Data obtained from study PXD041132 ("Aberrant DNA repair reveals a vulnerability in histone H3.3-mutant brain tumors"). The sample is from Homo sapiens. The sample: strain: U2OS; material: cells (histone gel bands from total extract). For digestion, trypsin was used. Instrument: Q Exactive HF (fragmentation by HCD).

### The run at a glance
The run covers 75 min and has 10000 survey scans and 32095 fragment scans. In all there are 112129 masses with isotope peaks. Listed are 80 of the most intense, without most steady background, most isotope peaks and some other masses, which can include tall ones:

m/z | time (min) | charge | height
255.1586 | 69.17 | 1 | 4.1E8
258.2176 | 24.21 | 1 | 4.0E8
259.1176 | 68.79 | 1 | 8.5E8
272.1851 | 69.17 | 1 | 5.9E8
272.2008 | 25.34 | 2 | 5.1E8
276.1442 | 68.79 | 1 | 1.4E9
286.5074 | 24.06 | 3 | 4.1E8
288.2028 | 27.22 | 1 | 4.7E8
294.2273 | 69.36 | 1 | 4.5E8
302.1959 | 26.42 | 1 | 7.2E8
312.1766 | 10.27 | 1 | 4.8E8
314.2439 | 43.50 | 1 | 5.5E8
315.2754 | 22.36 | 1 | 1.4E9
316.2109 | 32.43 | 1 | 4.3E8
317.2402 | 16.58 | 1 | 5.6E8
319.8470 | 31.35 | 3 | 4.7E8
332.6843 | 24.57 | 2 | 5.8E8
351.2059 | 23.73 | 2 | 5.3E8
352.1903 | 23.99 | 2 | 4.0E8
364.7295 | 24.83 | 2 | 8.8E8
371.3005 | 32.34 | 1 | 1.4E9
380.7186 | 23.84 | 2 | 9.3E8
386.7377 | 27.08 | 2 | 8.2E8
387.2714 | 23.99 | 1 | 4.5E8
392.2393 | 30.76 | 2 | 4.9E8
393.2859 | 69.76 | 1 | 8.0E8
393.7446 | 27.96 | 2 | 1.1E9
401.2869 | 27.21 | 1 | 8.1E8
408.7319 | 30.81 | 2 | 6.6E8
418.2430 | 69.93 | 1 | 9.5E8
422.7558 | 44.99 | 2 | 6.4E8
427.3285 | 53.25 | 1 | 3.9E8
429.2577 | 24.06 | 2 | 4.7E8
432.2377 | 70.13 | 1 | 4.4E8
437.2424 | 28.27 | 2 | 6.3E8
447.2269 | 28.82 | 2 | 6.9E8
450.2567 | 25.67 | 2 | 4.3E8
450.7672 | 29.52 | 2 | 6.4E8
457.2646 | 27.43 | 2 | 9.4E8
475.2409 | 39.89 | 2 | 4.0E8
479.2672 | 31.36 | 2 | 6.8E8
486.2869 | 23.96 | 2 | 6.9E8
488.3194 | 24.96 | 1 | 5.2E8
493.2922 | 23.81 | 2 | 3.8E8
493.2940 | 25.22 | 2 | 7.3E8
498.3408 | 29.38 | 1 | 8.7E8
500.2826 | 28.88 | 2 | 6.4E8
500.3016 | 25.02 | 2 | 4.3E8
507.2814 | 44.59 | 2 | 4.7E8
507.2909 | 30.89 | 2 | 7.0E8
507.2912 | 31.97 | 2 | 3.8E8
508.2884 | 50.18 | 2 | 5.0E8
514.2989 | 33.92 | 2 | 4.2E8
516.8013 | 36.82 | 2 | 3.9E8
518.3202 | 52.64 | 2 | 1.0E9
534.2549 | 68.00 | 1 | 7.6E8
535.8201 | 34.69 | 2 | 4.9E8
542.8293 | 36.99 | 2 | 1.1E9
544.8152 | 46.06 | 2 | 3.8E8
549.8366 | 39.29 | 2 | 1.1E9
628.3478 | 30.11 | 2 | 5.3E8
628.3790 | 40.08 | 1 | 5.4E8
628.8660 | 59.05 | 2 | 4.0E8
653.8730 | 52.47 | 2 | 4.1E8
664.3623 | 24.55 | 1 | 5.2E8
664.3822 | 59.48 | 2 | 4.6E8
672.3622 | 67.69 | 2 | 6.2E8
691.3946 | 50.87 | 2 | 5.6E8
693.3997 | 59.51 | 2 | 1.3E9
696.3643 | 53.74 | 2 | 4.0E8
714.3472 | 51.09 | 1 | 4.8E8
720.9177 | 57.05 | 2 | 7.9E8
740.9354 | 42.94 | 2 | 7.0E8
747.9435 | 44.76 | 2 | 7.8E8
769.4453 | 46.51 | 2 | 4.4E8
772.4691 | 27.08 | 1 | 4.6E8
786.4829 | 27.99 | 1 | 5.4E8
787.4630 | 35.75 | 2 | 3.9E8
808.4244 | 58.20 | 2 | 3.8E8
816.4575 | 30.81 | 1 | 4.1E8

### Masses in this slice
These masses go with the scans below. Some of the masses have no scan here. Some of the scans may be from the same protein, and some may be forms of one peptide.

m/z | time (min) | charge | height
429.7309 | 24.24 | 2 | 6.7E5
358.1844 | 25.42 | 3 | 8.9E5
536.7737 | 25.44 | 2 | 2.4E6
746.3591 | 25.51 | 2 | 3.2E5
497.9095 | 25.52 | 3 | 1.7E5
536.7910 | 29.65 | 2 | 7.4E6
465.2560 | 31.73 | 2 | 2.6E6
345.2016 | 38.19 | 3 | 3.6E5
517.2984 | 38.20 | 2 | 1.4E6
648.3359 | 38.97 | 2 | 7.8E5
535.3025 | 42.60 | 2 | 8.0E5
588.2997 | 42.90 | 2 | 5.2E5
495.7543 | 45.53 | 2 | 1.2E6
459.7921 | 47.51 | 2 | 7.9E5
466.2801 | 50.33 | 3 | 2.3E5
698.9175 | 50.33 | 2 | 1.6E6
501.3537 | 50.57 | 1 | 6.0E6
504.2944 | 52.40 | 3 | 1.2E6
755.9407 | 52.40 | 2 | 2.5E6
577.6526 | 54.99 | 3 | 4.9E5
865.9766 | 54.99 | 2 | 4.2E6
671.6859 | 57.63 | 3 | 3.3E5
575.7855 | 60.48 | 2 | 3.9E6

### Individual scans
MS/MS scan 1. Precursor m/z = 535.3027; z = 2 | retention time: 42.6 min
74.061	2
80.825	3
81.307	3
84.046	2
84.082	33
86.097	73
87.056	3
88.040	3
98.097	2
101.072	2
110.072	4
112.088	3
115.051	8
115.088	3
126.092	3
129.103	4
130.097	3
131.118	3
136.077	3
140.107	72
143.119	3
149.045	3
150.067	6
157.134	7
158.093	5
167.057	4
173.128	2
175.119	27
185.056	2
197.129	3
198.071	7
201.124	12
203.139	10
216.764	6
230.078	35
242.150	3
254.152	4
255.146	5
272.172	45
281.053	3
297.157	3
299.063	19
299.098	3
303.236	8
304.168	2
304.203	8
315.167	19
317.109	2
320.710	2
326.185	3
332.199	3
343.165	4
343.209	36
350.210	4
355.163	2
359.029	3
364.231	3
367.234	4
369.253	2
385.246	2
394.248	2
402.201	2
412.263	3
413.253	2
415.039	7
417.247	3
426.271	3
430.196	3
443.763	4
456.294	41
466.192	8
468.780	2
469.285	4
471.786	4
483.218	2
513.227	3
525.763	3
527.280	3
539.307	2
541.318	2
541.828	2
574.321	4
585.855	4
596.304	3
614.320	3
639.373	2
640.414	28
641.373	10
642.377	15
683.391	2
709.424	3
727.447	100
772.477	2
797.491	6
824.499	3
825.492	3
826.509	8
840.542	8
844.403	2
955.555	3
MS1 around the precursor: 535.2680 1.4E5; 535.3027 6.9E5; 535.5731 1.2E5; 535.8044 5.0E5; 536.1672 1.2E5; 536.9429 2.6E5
Peptide: GGDISK[Propionyl]IAPR - good
Protein: Isoform 2 of Galectin-8 (LGALS8, O00214-2)
Annotated peaks:
175.119 → y1
272.172 → y2
343.209 → y3
456.294 → y4
640.414 → y5
320.710 → y5++
727.447 → y6
364.231 → y6++
840.542 → y7
955.555 → y8
115.051 → b2
230.078 → b3
343.165 → b4
430.196 → b5
614.320 → b6
158.093 → y1-NH3
255.146 → y2-NH3
326.185 → y3-NH3
709.424 → y6-H2O
412.263 → y7-NH3++
469.285 → y8-H2O++
596.304 → b6-H2O
87.056 → a2
315.167 → a4
402.201 → a5
173.128 → internal IS-CO
201.124 → internal IS
367.234 → internal ISK[Propionyl]-H2O
369.253 → internal K[Propionyl]IA
385.246 → internal ISK[Propionyl]
86.097 → imm(L/I)
88.040 → imm(D)
112.088 → imm(R-NH3)

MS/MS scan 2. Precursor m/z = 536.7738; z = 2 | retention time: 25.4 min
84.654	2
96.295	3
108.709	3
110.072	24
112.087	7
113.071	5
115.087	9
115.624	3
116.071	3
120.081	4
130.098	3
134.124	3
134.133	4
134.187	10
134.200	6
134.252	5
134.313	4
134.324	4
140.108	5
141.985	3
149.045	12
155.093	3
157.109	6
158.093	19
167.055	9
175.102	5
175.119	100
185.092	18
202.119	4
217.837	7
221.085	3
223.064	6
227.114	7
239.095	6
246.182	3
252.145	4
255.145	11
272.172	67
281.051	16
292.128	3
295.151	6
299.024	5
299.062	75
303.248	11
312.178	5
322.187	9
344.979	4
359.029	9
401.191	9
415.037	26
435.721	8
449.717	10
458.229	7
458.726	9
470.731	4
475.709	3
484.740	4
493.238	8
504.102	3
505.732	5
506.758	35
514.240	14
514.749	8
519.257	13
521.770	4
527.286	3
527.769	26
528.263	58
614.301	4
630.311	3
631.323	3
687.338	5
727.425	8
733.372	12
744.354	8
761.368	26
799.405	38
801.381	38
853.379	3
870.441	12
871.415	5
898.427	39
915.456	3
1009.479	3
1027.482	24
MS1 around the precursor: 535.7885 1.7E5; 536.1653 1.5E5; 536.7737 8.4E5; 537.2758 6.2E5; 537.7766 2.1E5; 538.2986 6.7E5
Peptide: SR[Dimethyl]GGGGGGFHR - good
Protein: Splicing factor, proline- and glutamine-rich (SFPQ, P23246)
Annotated peaks:
175.119 → y1
312.178 → y2
630.311 → y6
687.338 → y7
744.354 → y8
801.381 → y9
401.191 → y9++
272.172 → b2
614.301 → b8
761.368 → b9
898.427 → b10
449.717 → b10++
157.109 → y1-H2O
158.093 → y1-NH3
295.151 → y2-NH3
484.740 → y10-NH3++
255.145 → b2-NH3
733.372 → a9
527.769 → p-H2O++
528.263 → p-NH3++
110.072 → imm(H)
112.087 → imm(R-NH3)
120.081 → imm(F)

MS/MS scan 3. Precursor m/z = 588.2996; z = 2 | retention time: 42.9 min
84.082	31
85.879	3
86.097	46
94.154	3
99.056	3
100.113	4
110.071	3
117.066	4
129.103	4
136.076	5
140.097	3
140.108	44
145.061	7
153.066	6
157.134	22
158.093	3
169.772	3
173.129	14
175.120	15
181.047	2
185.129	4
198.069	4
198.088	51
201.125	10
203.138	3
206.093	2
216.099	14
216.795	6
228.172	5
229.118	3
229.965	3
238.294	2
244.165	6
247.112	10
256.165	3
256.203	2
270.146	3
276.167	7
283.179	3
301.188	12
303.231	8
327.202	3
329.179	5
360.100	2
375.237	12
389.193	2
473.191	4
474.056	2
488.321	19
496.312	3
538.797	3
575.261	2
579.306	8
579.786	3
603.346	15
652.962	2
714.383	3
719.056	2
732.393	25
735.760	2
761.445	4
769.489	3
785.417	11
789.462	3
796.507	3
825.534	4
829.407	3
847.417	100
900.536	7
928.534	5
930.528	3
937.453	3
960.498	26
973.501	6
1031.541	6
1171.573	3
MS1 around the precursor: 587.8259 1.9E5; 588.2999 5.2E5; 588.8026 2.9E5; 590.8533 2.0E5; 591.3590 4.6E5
Peptide: GSAIDEDIVTR - firm
Protein: Torsin-1B (TOR1B, O14657)
Annotated peaks:
175.120 → y1
276.167 → y2
375.237 → y3
488.321 → y4
603.346 → y5
732.393 → y6
847.417 → y7
960.498 → y8
1031.541 → y9
145.061 → b2
216.099 → b3
329.179 → b4
158.093 → y1-NH3
714.383 → y6-H2O
829.407 → y7-H2O
198.088 → b3-H2O
117.066 → a2
301.188 → a4
579.786 → p-NH3++
157.134 → internal AI-CO
173.129 → internal VT-CO
185.129 → internal AI
201.125 → internal VT
229.118 → internal ID
473.191 → internal IDED
86.097 → imm(L/I)

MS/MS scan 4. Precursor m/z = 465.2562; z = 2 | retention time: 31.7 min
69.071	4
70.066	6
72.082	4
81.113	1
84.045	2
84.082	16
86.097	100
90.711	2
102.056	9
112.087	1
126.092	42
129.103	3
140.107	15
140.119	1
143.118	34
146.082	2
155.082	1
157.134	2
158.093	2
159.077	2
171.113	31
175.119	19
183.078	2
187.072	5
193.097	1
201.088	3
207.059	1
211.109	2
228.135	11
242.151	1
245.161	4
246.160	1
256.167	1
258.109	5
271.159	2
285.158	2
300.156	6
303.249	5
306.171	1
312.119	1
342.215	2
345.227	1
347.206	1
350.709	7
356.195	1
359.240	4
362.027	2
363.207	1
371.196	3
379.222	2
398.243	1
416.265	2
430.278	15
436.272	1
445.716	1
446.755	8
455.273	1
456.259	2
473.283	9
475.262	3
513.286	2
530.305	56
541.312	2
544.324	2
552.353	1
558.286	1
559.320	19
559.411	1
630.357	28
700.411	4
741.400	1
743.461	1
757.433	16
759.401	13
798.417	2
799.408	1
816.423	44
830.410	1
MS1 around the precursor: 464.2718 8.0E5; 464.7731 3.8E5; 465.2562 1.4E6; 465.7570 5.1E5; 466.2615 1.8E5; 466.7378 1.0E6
Peptide: IGEAEAK[Propionyl]R - good
Protein: Flotillin-1 (FLOT1, O75955)
Annotated peaks:
175.119 → y1
359.240 → y2
430.278 → y3
559.320 → y4
630.357 → y5
759.401 → y6
816.423 → y7
171.113 → b2
300.156 → b3
371.196 → b4
158.093 → y1-NH3
342.215 → y2-NH3
541.312 → y4-H2O
271.159 → y4-H2O++
798.417 → y7-H2O
143.118 → a2
159.077 → internal GE-CO
183.078 → internal EA-H2O
187.072 → internal GE
201.088 → internal EA
256.167 → internal AK[Propionyl]
258.109 → internal GEA
84.045 → imm(E-H2O)
86.097 → imm(L/I)
102.056 → imm(E)
112.087 → imm(R-NH3)

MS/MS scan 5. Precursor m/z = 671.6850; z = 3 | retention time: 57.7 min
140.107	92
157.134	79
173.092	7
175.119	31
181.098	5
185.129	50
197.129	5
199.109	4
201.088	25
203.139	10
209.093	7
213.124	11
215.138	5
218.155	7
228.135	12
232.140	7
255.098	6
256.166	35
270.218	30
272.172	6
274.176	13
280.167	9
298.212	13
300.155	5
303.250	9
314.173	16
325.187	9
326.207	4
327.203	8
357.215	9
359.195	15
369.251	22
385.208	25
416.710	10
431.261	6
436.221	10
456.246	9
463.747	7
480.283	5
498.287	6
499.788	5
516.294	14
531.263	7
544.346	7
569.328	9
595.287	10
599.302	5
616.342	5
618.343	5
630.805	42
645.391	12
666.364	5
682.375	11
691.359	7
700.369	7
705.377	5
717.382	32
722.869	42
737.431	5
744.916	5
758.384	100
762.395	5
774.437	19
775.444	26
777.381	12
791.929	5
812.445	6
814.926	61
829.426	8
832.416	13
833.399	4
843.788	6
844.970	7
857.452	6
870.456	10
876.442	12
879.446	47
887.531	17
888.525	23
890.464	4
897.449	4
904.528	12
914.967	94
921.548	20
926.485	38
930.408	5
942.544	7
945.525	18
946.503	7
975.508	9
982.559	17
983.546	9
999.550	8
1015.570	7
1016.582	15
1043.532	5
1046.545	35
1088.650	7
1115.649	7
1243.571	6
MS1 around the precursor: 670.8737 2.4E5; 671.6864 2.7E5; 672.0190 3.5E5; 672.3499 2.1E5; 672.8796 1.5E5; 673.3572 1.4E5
Peptide: ALAEIAK[Propionyl]AELDDTPMRGR - good
Protein: Splicing factor, proline- and glutamine-rich (SFPQ, P23246)
Annotated peaks:
175.119 → y1
232.140 → y2
616.342 → y5
717.382 → y6
359.195 → y6++
832.416 → y7
416.710 → y7++
595.287 → y10++
630.805 → y11++
722.869 → y12++
758.384 → y13++
814.926 → y14++
879.446 → y15++
914.967 → y16++
185.129 → b2
256.166 → b3
385.208 → b4
569.328 → b6
300.155 → y5-NH3++
930.408 → y8-NH3
1243.571 → y11-NH3
480.283 → b5-H2O
157.134 → a2
357.215 → a4
173.092 → internal AE-CO
181.098 → internal TP-H2O
199.109 → internal TP
201.088 → internal AE
314.173 → internal LAE
327.203 → internal AK[Propionyl]A
369.251 → internal IAK[Propionyl]
456.246 → internal AK[Propionyl]AE

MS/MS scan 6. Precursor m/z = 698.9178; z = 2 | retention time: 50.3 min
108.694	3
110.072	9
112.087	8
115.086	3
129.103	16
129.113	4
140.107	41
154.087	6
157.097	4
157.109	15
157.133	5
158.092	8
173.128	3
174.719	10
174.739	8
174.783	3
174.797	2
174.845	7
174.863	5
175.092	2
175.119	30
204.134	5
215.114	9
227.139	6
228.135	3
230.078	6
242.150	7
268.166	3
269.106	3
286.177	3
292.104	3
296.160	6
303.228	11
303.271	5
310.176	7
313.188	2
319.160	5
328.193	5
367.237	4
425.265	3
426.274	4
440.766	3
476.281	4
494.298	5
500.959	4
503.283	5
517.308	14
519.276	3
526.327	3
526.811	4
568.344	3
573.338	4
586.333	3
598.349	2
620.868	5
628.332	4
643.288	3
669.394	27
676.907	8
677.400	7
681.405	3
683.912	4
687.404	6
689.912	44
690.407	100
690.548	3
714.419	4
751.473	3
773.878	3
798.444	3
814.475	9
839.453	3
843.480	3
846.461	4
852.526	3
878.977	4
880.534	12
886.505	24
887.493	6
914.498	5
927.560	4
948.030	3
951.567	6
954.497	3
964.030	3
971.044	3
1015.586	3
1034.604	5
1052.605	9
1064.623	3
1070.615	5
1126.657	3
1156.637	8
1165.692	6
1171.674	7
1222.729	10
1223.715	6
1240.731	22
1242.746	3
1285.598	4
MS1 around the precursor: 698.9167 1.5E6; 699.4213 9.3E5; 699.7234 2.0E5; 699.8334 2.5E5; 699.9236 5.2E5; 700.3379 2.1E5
Peptide: RPLK[Propionyl]SLEATLGR - good
Protein: Small ribosomal subunit protein mS31 (MRPS31, Q92665)
Annotated peaks:
175.119 → y1
517.308 → y5
846.461 → y8
1240.731 → y11
620.868 → y11++
751.473 → b6
880.534 → b7
440.766 → b7++
951.567 → b8
476.281 → b8++
1052.605 → b9
526.811 → b9++
1165.692 → b10
1222.729 → b11
157.109 → y1-H2O
158.092 → y1-NH3
215.114 → y2-NH3
328.193 → y3-NH3
628.332 → y6-H2O
1126.657 → y10-NH3
1223.715 → y11-NH3
367.237 → b6-H2O++
1034.604 → b9-H2O
129.113 → a1
852.526 → a7
689.912 → p-H2O++
690.407 → p-NH3++
268.166 → internal ATL-H2O
286.177 → internal ATL
112.087 → imm(R-NH3)

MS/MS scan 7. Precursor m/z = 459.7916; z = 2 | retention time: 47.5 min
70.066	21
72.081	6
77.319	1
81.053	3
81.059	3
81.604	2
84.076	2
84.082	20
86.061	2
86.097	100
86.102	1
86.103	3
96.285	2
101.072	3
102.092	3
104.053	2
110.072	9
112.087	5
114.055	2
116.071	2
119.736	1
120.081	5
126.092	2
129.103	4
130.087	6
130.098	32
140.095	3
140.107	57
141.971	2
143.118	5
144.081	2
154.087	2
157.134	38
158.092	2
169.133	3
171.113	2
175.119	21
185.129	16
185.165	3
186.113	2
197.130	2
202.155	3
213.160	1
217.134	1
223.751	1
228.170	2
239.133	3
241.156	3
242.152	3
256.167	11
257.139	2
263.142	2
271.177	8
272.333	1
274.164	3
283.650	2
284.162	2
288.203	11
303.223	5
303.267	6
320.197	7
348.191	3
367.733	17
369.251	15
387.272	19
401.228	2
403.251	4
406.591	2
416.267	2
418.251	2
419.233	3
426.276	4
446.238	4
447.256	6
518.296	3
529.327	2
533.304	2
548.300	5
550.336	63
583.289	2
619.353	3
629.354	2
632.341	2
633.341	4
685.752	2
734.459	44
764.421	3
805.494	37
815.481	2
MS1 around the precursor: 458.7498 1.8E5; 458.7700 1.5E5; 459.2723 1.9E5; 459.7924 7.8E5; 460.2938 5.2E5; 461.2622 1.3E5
Peptide: LAK[Propionyl]YVIR - good
Protein: General transcription factor IIE subunit 1 (GTF2E1, P29083)
Annotated peaks:
175.119 → y1
288.203 → y2
387.272 → y3
550.336 → y4
734.459 → y5
367.733 → y5++
805.494 → y6
403.251 → y6++
185.129 → b2
369.251 → b3
158.092 → y1-NH3
271.177 → y2-NH3
157.134 → a2
185.165 → internal VI-CO
213.160 → internal VI
228.170 → internal AK[Propionyl]-CO
256.167 → internal AK[Propionyl]
263.142 → internal YV
320.197 → internal K[Propionyl]Y-CO
348.191 → internal K[Propionyl]Y
419.233 → internal AK[Propionyl]Y
518.296 → internal AK[Propionyl]YV
72.081 → imm(V)
86.097 → imm(L/I)
112.087 → imm(R-NH3)

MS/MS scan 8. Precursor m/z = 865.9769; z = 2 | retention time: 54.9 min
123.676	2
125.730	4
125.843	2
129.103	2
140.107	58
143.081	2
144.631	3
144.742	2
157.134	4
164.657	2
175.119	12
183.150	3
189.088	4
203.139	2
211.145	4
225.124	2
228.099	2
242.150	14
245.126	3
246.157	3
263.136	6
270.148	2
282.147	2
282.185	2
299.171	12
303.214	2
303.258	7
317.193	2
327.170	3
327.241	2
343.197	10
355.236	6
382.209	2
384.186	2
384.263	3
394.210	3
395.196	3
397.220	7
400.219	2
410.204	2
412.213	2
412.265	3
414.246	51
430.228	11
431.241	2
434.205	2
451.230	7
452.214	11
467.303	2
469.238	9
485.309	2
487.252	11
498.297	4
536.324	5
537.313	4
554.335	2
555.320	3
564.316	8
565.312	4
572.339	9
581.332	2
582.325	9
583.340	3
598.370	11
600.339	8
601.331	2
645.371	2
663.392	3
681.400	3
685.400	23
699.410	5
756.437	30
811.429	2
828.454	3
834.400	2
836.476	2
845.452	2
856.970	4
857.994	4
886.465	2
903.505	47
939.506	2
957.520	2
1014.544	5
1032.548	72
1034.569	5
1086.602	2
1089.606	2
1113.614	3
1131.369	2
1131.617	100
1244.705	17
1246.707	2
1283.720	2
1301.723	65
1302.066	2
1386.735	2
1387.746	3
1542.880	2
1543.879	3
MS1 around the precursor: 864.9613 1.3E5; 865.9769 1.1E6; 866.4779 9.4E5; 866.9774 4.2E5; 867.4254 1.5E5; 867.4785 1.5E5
Peptide: STGK[Propionyl]GIVEFASK[Propionyl]PAAR - good
Protein: Splicing factor, proline- and glutamine-rich (SFPQ, P23246)
Annotated peaks:
175.119 → y1
246.157 → y2
317.193 → y3
414.246 → y4
598.370 → y5
685.400 → y6
756.437 → y7
903.505 → y8
1032.548 → y9
1131.617 → y10
1244.705 → y11
1301.723 → y12
189.088 → b2
430.228 → b4
487.252 → b5
600.339 → b6
699.410 → b7
828.454 → b8
397.220 → y4-NH3
1014.544 → y9-H2O
1113.614 → y10-H2O
1283.720 → y12-H2O
228.099 → b3-H2O
469.238 → b5-H2O
582.325 → b6-H2O
681.400 → b7-H2O
811.429 → b8-NH3
572.339 → a6
856.970 → p-H2O++
143.081 → internal AA
242.150 → internal GK[Propionyl]
299.171 → internal GK[Propionyl]G
343.197 → internal TGK[Propionyl]
355.236 → internal K[Propionyl]GI
400.219 → internal TGK[Propionyl]G

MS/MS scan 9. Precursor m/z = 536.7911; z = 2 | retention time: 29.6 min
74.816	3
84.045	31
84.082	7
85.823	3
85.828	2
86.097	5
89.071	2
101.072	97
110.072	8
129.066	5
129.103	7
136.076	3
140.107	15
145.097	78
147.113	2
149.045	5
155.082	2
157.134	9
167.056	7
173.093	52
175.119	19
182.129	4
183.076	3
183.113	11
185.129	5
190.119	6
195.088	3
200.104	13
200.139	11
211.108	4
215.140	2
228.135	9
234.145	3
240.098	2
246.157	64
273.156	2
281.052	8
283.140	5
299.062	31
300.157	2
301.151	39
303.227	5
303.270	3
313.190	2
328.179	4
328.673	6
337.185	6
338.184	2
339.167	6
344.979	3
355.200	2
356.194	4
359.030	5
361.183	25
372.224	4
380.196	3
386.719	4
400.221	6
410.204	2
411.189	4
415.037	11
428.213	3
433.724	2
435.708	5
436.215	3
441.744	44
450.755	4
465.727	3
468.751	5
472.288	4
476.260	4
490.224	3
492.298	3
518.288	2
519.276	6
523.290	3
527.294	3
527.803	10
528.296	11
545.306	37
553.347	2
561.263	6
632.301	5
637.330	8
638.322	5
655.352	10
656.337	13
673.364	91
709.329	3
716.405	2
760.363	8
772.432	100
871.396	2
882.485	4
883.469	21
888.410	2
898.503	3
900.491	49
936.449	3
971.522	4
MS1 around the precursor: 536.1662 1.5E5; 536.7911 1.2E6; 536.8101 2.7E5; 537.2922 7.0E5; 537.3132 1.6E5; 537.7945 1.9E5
Peptide: TAQVQK[Propionyl]DAR - good
Protein: Flotillin-1 (FLOT1, O75955)
Annotated peaks:
175.119 → y1
246.157 → y2
361.183 → y3
545.306 → y4
273.156 → y4++
673.364 → y5
337.185 → y5++
772.432 → y6
386.719 → y6++
900.491 → y7
971.522 → y8
173.093 → b2
301.151 → b3
400.221 → b4
527.294 → y4-H2O
655.352 → y5-H2O
656.337 → y5-NH3
328.179 → y5-H2O++
328.673 → y5-NH3++
882.485 → y7-H2O
883.469 → y7-NH3
441.744 → y7-H2O++
155.082 → b2-H2O
283.140 → b3-H2O
145.097 → a2
372.224 → a4
200.104 → internal AQ
200.139 → internal QV-CO
228.135 → internal QV
300.157 → internal K[Propionyl]D
313.190 → internal QK[Propionyl]
356.194 → internal QVQ
428.213 → internal QK[Propionyl]D
84.045 → imm(Q-NH3)
101.072 → imm(Q)

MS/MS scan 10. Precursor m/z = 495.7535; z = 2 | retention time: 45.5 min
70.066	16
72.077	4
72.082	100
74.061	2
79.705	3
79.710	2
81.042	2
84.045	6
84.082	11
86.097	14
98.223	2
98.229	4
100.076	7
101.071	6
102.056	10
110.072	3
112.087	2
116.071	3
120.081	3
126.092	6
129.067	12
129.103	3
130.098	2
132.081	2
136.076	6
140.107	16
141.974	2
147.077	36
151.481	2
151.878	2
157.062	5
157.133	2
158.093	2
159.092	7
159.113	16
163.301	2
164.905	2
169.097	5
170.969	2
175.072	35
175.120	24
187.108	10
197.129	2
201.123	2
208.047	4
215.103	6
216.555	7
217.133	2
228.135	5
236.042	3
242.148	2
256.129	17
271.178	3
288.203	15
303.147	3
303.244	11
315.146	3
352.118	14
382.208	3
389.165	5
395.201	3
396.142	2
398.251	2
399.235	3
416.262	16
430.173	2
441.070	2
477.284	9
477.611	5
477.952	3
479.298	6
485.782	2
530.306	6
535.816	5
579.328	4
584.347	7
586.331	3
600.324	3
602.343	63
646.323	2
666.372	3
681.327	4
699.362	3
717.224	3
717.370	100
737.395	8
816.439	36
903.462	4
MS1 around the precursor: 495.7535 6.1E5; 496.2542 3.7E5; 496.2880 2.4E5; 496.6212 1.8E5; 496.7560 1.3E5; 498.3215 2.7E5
Peptide: SSVDWQIR - firm
Protein: Argininosuccinate lyase (ASL, P04424)
Annotated peaks:
175.120 → y1
288.203 → y2
416.262 → y3
602.343 → y4
717.370 → y5
816.439 → y6
903.462 → y7
175.072 → b2
389.165 → b4
158.093 → y1-NH3
271.178 → y2-NH3
398.251 → y3-H2O
399.235 → y3-NH3
699.362 → y5-H2O
157.062 → b2-H2O
256.129 → b3-H2O
147.077 → a2
159.113 → internal SV-CO
169.097 → internal SV-H2O
187.108 → internal SV
215.103 → internal VD
242.148 → internal QI
315.146 → internal WQ
430.173 → internal DWQ
72.082 → imm(V)
84.045 → imm(Q-NH3)
86.097 → imm(L/I)
101.071 → imm(Q)
112.087 → imm(R-NH3)
159.092 → imm(W)

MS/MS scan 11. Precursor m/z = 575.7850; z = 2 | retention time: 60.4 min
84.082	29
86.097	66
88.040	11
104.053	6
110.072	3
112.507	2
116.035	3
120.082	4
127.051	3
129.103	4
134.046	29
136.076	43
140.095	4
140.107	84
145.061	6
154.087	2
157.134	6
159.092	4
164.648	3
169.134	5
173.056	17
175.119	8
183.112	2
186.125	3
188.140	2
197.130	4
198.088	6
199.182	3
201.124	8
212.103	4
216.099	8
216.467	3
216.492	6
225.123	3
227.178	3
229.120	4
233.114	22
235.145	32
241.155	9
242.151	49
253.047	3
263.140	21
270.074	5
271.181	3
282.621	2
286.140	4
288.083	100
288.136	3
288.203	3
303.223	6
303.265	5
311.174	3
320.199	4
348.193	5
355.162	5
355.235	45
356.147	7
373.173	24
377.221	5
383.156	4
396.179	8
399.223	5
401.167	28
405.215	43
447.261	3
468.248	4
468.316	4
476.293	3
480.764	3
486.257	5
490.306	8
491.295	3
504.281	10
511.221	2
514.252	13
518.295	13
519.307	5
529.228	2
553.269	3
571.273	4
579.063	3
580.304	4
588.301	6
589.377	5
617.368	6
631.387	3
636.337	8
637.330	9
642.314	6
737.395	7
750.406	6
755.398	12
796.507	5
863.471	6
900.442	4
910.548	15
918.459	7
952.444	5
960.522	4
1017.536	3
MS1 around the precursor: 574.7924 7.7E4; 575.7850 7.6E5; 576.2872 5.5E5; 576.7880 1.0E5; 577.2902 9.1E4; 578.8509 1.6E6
Peptide: DGDILGK[Propionyl]YVD - good
Protein: 10 kDa heat shock protein, mitochondrial (HSPE1, P61604)
Annotated peaks:
134.046 → y1
233.114 → y2
396.179 → y3
580.304 → y4
637.330 → y5
750.406 → y6
173.056 → b2
288.083 → b3
401.167 → b4
514.252 → b5
571.273 → b6
755.398 → b7
918.459 → b8
1017.536 → b9
116.035 → y1-H2O
480.764 → y8-H2O++
270.074 → b3-H2O
383.156 → b4-H2O
553.269 → b6-H2O
737.395 → b7-H2O
900.442 → b8-H2O
88.040 → a1
145.061 → a2
373.173 → a4
486.257 → a5
199.182 → internal IL-CO
201.124 → internal DI-CO
227.178 → internal IL
229.120 → internal DI
235.145 → internal YV-CO
242.151 → internal GK[Propionyl]
263.140 → internal YV
286.140 → internal GDI
320.199 → internal K[Propionyl]Y-CO
348.193 → internal K[Propionyl]Y
355.235 → internal LGK[Propionyl]
399.223 → internal GDIL
405.215 → internal GK[Propionyl]Y
447.261 → internal K[Propionyl]YV
504.281 → internal GK[Propionyl]YV
86.097 → imm(L/I)
136.076 → imm(Y)

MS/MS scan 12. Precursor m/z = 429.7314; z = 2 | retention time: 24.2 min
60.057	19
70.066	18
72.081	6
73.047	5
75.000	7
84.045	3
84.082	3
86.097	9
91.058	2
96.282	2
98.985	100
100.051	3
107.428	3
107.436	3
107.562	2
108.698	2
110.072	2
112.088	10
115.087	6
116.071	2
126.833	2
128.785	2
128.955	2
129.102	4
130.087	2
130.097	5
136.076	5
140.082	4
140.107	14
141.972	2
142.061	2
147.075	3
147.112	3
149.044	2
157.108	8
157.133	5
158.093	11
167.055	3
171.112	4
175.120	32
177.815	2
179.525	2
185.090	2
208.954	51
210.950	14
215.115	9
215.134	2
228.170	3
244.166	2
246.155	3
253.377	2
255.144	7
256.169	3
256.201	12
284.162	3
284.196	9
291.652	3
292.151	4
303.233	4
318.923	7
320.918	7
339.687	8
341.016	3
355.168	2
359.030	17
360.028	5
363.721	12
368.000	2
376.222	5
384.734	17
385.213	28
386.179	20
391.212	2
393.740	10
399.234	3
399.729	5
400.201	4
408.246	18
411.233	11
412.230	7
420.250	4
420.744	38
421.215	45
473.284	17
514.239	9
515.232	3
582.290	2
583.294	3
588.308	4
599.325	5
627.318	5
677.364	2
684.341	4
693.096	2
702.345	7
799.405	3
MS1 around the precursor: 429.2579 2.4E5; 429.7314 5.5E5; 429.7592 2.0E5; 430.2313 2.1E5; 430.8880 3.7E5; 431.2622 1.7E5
Peptide: RNDQIGR - firm
Protein: Protein LRATD2 (LRATD2, Q96KN1)
Annotated peaks:
175.120 → y1
473.284 → y4
588.308 → y5
702.345 → y6
386.179 → b3
514.239 → b4
627.318 → b5
684.341 → b6
157.108 → y1-H2O
158.093 → y1-NH3
215.115 → y2-NH3
599.325 → a5
421.215 → p-NH3++
84.045 → imm(Q-NH3)
86.097 → imm(L/I)
112.088 → imm(R-NH3)

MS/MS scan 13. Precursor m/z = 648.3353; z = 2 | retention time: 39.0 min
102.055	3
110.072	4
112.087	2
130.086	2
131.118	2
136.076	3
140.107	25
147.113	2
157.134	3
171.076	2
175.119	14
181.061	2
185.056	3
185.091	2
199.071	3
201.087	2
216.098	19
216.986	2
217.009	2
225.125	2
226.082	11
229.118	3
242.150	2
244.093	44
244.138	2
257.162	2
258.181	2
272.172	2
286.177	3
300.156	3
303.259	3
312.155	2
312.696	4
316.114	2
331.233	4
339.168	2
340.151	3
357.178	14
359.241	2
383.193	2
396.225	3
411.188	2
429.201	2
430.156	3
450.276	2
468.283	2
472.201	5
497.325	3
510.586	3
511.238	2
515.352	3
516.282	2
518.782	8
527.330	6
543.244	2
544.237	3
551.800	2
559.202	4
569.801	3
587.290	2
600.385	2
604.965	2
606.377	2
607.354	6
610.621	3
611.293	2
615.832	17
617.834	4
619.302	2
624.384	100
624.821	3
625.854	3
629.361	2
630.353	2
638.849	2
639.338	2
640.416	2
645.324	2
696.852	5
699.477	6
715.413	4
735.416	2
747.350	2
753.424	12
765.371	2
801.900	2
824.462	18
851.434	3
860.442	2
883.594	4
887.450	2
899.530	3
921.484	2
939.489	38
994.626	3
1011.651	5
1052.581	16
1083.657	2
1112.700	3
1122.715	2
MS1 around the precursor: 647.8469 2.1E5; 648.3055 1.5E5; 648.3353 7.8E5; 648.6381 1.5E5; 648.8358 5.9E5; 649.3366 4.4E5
Peptide: NEIDAEPPAK[Propionyl]R - good
Protein: Ribosome biogenesis protein BRX1 homolog (BRIX1, Q8TDN6)
Annotated peaks:
175.119 → y1
359.241 → y2
527.330 → y4
624.384 → y5
312.696 → y5++
753.424 → y6
824.462 → y7
939.489 → y8
1052.581 → y9
244.093 → b2
357.178 → b3
472.201 → b4
543.244 → b5
607.354 → y5-NH3
735.416 → y6-H2O
921.484 → y8-H2O
226.082 → b2-H2O
339.168 → b3-H2O
340.151 → b3-NH3
216.098 → a2
201.087 → internal AE
229.118 → internal ID
300.156 → internal IDA
316.114 → internal DAE
429.201 → internal EIDA
102.055 → imm(E)
112.087 → imm(R-NH3)

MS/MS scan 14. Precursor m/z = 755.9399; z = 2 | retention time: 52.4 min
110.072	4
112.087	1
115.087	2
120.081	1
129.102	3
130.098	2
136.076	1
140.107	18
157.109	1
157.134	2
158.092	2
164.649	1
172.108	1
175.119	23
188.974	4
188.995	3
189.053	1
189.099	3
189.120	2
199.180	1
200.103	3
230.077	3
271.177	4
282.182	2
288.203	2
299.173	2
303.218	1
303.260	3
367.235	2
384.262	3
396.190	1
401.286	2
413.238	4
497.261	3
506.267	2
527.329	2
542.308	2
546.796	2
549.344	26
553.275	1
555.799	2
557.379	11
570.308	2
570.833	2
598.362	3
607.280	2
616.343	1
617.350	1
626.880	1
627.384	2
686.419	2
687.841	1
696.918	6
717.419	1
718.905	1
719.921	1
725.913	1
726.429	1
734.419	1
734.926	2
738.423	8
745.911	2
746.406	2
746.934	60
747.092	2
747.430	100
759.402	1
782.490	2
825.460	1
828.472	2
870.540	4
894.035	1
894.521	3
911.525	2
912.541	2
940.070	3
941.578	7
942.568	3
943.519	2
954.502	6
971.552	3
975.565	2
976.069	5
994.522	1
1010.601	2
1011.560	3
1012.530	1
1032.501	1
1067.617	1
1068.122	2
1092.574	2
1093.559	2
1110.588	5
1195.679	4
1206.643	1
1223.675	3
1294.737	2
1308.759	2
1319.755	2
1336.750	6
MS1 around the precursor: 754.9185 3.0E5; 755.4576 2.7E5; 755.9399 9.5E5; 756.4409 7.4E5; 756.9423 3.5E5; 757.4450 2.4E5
Peptide: QAVDRALAEGVLLR - firm
Protein: Glutathione synthetase (GSS, P48637)
Annotated peaks:
175.119 → y1
288.203 → y2
401.286 → y3
557.379 → y5
686.419 → y6
870.540 → y8
941.578 → y9
549.344 → y10++
200.103 → b2
299.173 → b3
825.460 → b8
413.238 → b8++
954.502 → b9
506.267 → b10++
1110.588 → b11
555.799 → b11++
1223.675 → b12
1336.750 → b13
157.109 → y1-H2O
158.092 → y1-NH3
384.262 → y3-NH3
1195.679 → y11-NH3
1294.737 → y12-NH3
396.190 → b4-H2O
553.275 → b5-NH3
497.261 → b10-H2O++
1092.574 → b11-H2O
1093.559 → b11-NH3
546.796 → b11-H2O++
1206.643 → b12-NH3
172.108 → a2
271.177 → a3
1308.759 → a13
746.934 → p-H2O++
747.430 → p-NH3++
112.087 → imm(R-NH3)

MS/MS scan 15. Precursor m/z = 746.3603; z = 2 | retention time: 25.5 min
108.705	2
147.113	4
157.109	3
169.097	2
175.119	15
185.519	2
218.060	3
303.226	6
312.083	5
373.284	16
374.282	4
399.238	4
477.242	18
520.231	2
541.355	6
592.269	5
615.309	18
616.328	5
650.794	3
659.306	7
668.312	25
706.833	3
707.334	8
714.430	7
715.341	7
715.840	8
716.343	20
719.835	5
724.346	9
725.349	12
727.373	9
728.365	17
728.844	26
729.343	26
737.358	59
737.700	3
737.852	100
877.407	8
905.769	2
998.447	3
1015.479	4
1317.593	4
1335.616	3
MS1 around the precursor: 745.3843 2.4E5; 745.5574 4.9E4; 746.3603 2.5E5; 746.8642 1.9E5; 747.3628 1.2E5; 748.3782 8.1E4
Peptide: RIETDERDSTNR - firm
Protein: General transcription factor IIE subunit 1 (GTF2E1, P29083)
Annotated peaks:
175.119 → y1
477.242 → y4
592.269 → y5
877.407 → y7
1335.616 → y11
668.312 → y11++
399.238 → b3
615.309 → b5
1015.479 → b8
1317.593 → b11
659.306 → b11++
157.109 → y1-H2O
998.447 → b8-NH3
650.794 → b11-NH3++
737.358 → p-H2O++
737.852 → p-NH3++

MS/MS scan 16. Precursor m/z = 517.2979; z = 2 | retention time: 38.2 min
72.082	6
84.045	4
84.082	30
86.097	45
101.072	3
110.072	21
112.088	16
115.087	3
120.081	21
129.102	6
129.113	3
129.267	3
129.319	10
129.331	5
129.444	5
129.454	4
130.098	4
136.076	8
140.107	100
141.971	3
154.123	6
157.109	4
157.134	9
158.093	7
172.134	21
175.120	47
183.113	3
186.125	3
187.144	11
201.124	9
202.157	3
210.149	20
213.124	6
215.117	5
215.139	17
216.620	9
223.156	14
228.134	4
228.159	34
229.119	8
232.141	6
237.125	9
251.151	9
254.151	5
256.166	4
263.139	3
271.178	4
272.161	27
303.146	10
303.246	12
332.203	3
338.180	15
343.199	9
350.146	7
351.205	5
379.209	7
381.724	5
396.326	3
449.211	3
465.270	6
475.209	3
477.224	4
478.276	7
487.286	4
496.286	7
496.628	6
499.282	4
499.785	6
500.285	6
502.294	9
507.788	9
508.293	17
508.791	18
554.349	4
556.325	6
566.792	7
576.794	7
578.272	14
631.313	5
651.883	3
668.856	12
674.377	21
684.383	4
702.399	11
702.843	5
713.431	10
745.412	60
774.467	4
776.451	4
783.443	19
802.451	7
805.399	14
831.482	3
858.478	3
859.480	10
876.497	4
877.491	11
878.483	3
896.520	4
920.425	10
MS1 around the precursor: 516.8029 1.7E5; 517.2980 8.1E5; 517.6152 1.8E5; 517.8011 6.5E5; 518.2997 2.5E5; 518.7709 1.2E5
Peptide: SK[Propionyl]AGRVFGR - good
Protein: Argininosuccinate lyase (ASL, P04424)
Annotated peaks:
175.120 → y1
232.141 → y2
379.209 → y3
478.276 → y4
381.724 → y7++
272.161 → b2
343.199 → b3
556.325 → b5
802.451 → b7
859.480 → b8
157.109 → y1-H2O
158.093 → y1-NH3
215.117 → y2-NH3
674.377 → y6-NH3
745.412 → y7-NH3
465.270 → y8-NH3++
254.151 → b2-H2O
774.467 → a7
831.482 → a8
508.293 → p-H2O++
508.791 → p-NH3++
72.082 → imm(V)
112.088 → imm(R-NH3)
120.081 → imm(F)
129.113 → imm(R)

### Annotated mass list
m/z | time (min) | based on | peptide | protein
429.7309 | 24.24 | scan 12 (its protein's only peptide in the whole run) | RNDQIGR | LRATD2 (rests on one peptide)
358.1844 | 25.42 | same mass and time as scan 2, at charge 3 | SR[Dimethyl]GGGGGGFHR | SFPQ
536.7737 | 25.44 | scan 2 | SR[Dimethyl]GGGGGGFHR | SFPQ
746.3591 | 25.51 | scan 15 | RIETDERDSTNR | GTF2E1
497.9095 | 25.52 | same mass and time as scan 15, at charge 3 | RIETDERDSTNR | GTF2E1
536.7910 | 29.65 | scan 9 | TAQVQK[Propionyl]DAR | FLOT1
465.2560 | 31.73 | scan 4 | IGEAEAK[Propionyl]R | FLOT1
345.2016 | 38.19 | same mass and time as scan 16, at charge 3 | SK[Propionyl]AGRVFGR | ASL
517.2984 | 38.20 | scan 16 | SK[Propionyl]AGRVFGR | ASL
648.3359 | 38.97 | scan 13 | NEIDAEPPAK[Propionyl]R | BRIX1
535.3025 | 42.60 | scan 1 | GGDISK[Propionyl]IAPR | LGALS8
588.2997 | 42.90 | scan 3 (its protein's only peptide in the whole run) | GSAIDEDIVTR | TOR1B (rests on one peptide)
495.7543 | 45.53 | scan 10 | SSVDWQIR | ASL
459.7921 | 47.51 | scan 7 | LAK[Propionyl]YVIR | GTF2E1
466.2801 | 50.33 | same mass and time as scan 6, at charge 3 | RPLK[Propionyl]SLEATLGR | MRPS31
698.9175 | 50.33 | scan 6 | RPLK[Propionyl]SLEATLGR | MRPS31
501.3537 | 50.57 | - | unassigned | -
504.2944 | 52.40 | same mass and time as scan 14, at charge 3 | QAVDRALAEGVLLR | GSS
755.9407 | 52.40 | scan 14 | QAVDRALAEGVLLR | GSS
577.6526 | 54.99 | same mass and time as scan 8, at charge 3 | STGK[Propionyl]GIVEFASK[Propionyl]PAAR | SFPQ
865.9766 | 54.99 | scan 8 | STGK[Propionyl]GIVEFASK[Propionyl]PAAR | SFPQ
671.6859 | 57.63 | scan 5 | ALAEIAK[Propionyl]AELDDTPMRGR | SFPQ
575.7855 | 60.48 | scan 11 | DGDILGK[Propionyl]YVD | HSPE1

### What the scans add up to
- Scans 2, 5 and 8: 3 peptides of Splicing factor, proline- and glutamine-rich (SFPQ, P23246). These scans cover residues 8-18, 343-360 and 410-425 of its 707 residues.
- Scans 4 and 9: 2 peptides of Flotillin-1 (FLOT1, O75955). These scans cover residues 169-185 of its 427 residues.
- Scans 7 and 15: 2 peptides of General transcription factor IIE subunit 1 (GTF2E1, P29083). These scans cover residues 17-23 and 113-124 of its 439 residues.
- Scans 10 and 16: 2 peptides of Argininosuccinate lyase (ASL, P04424). These scans cover residues 298-306 and 446-453 of its 464 residues.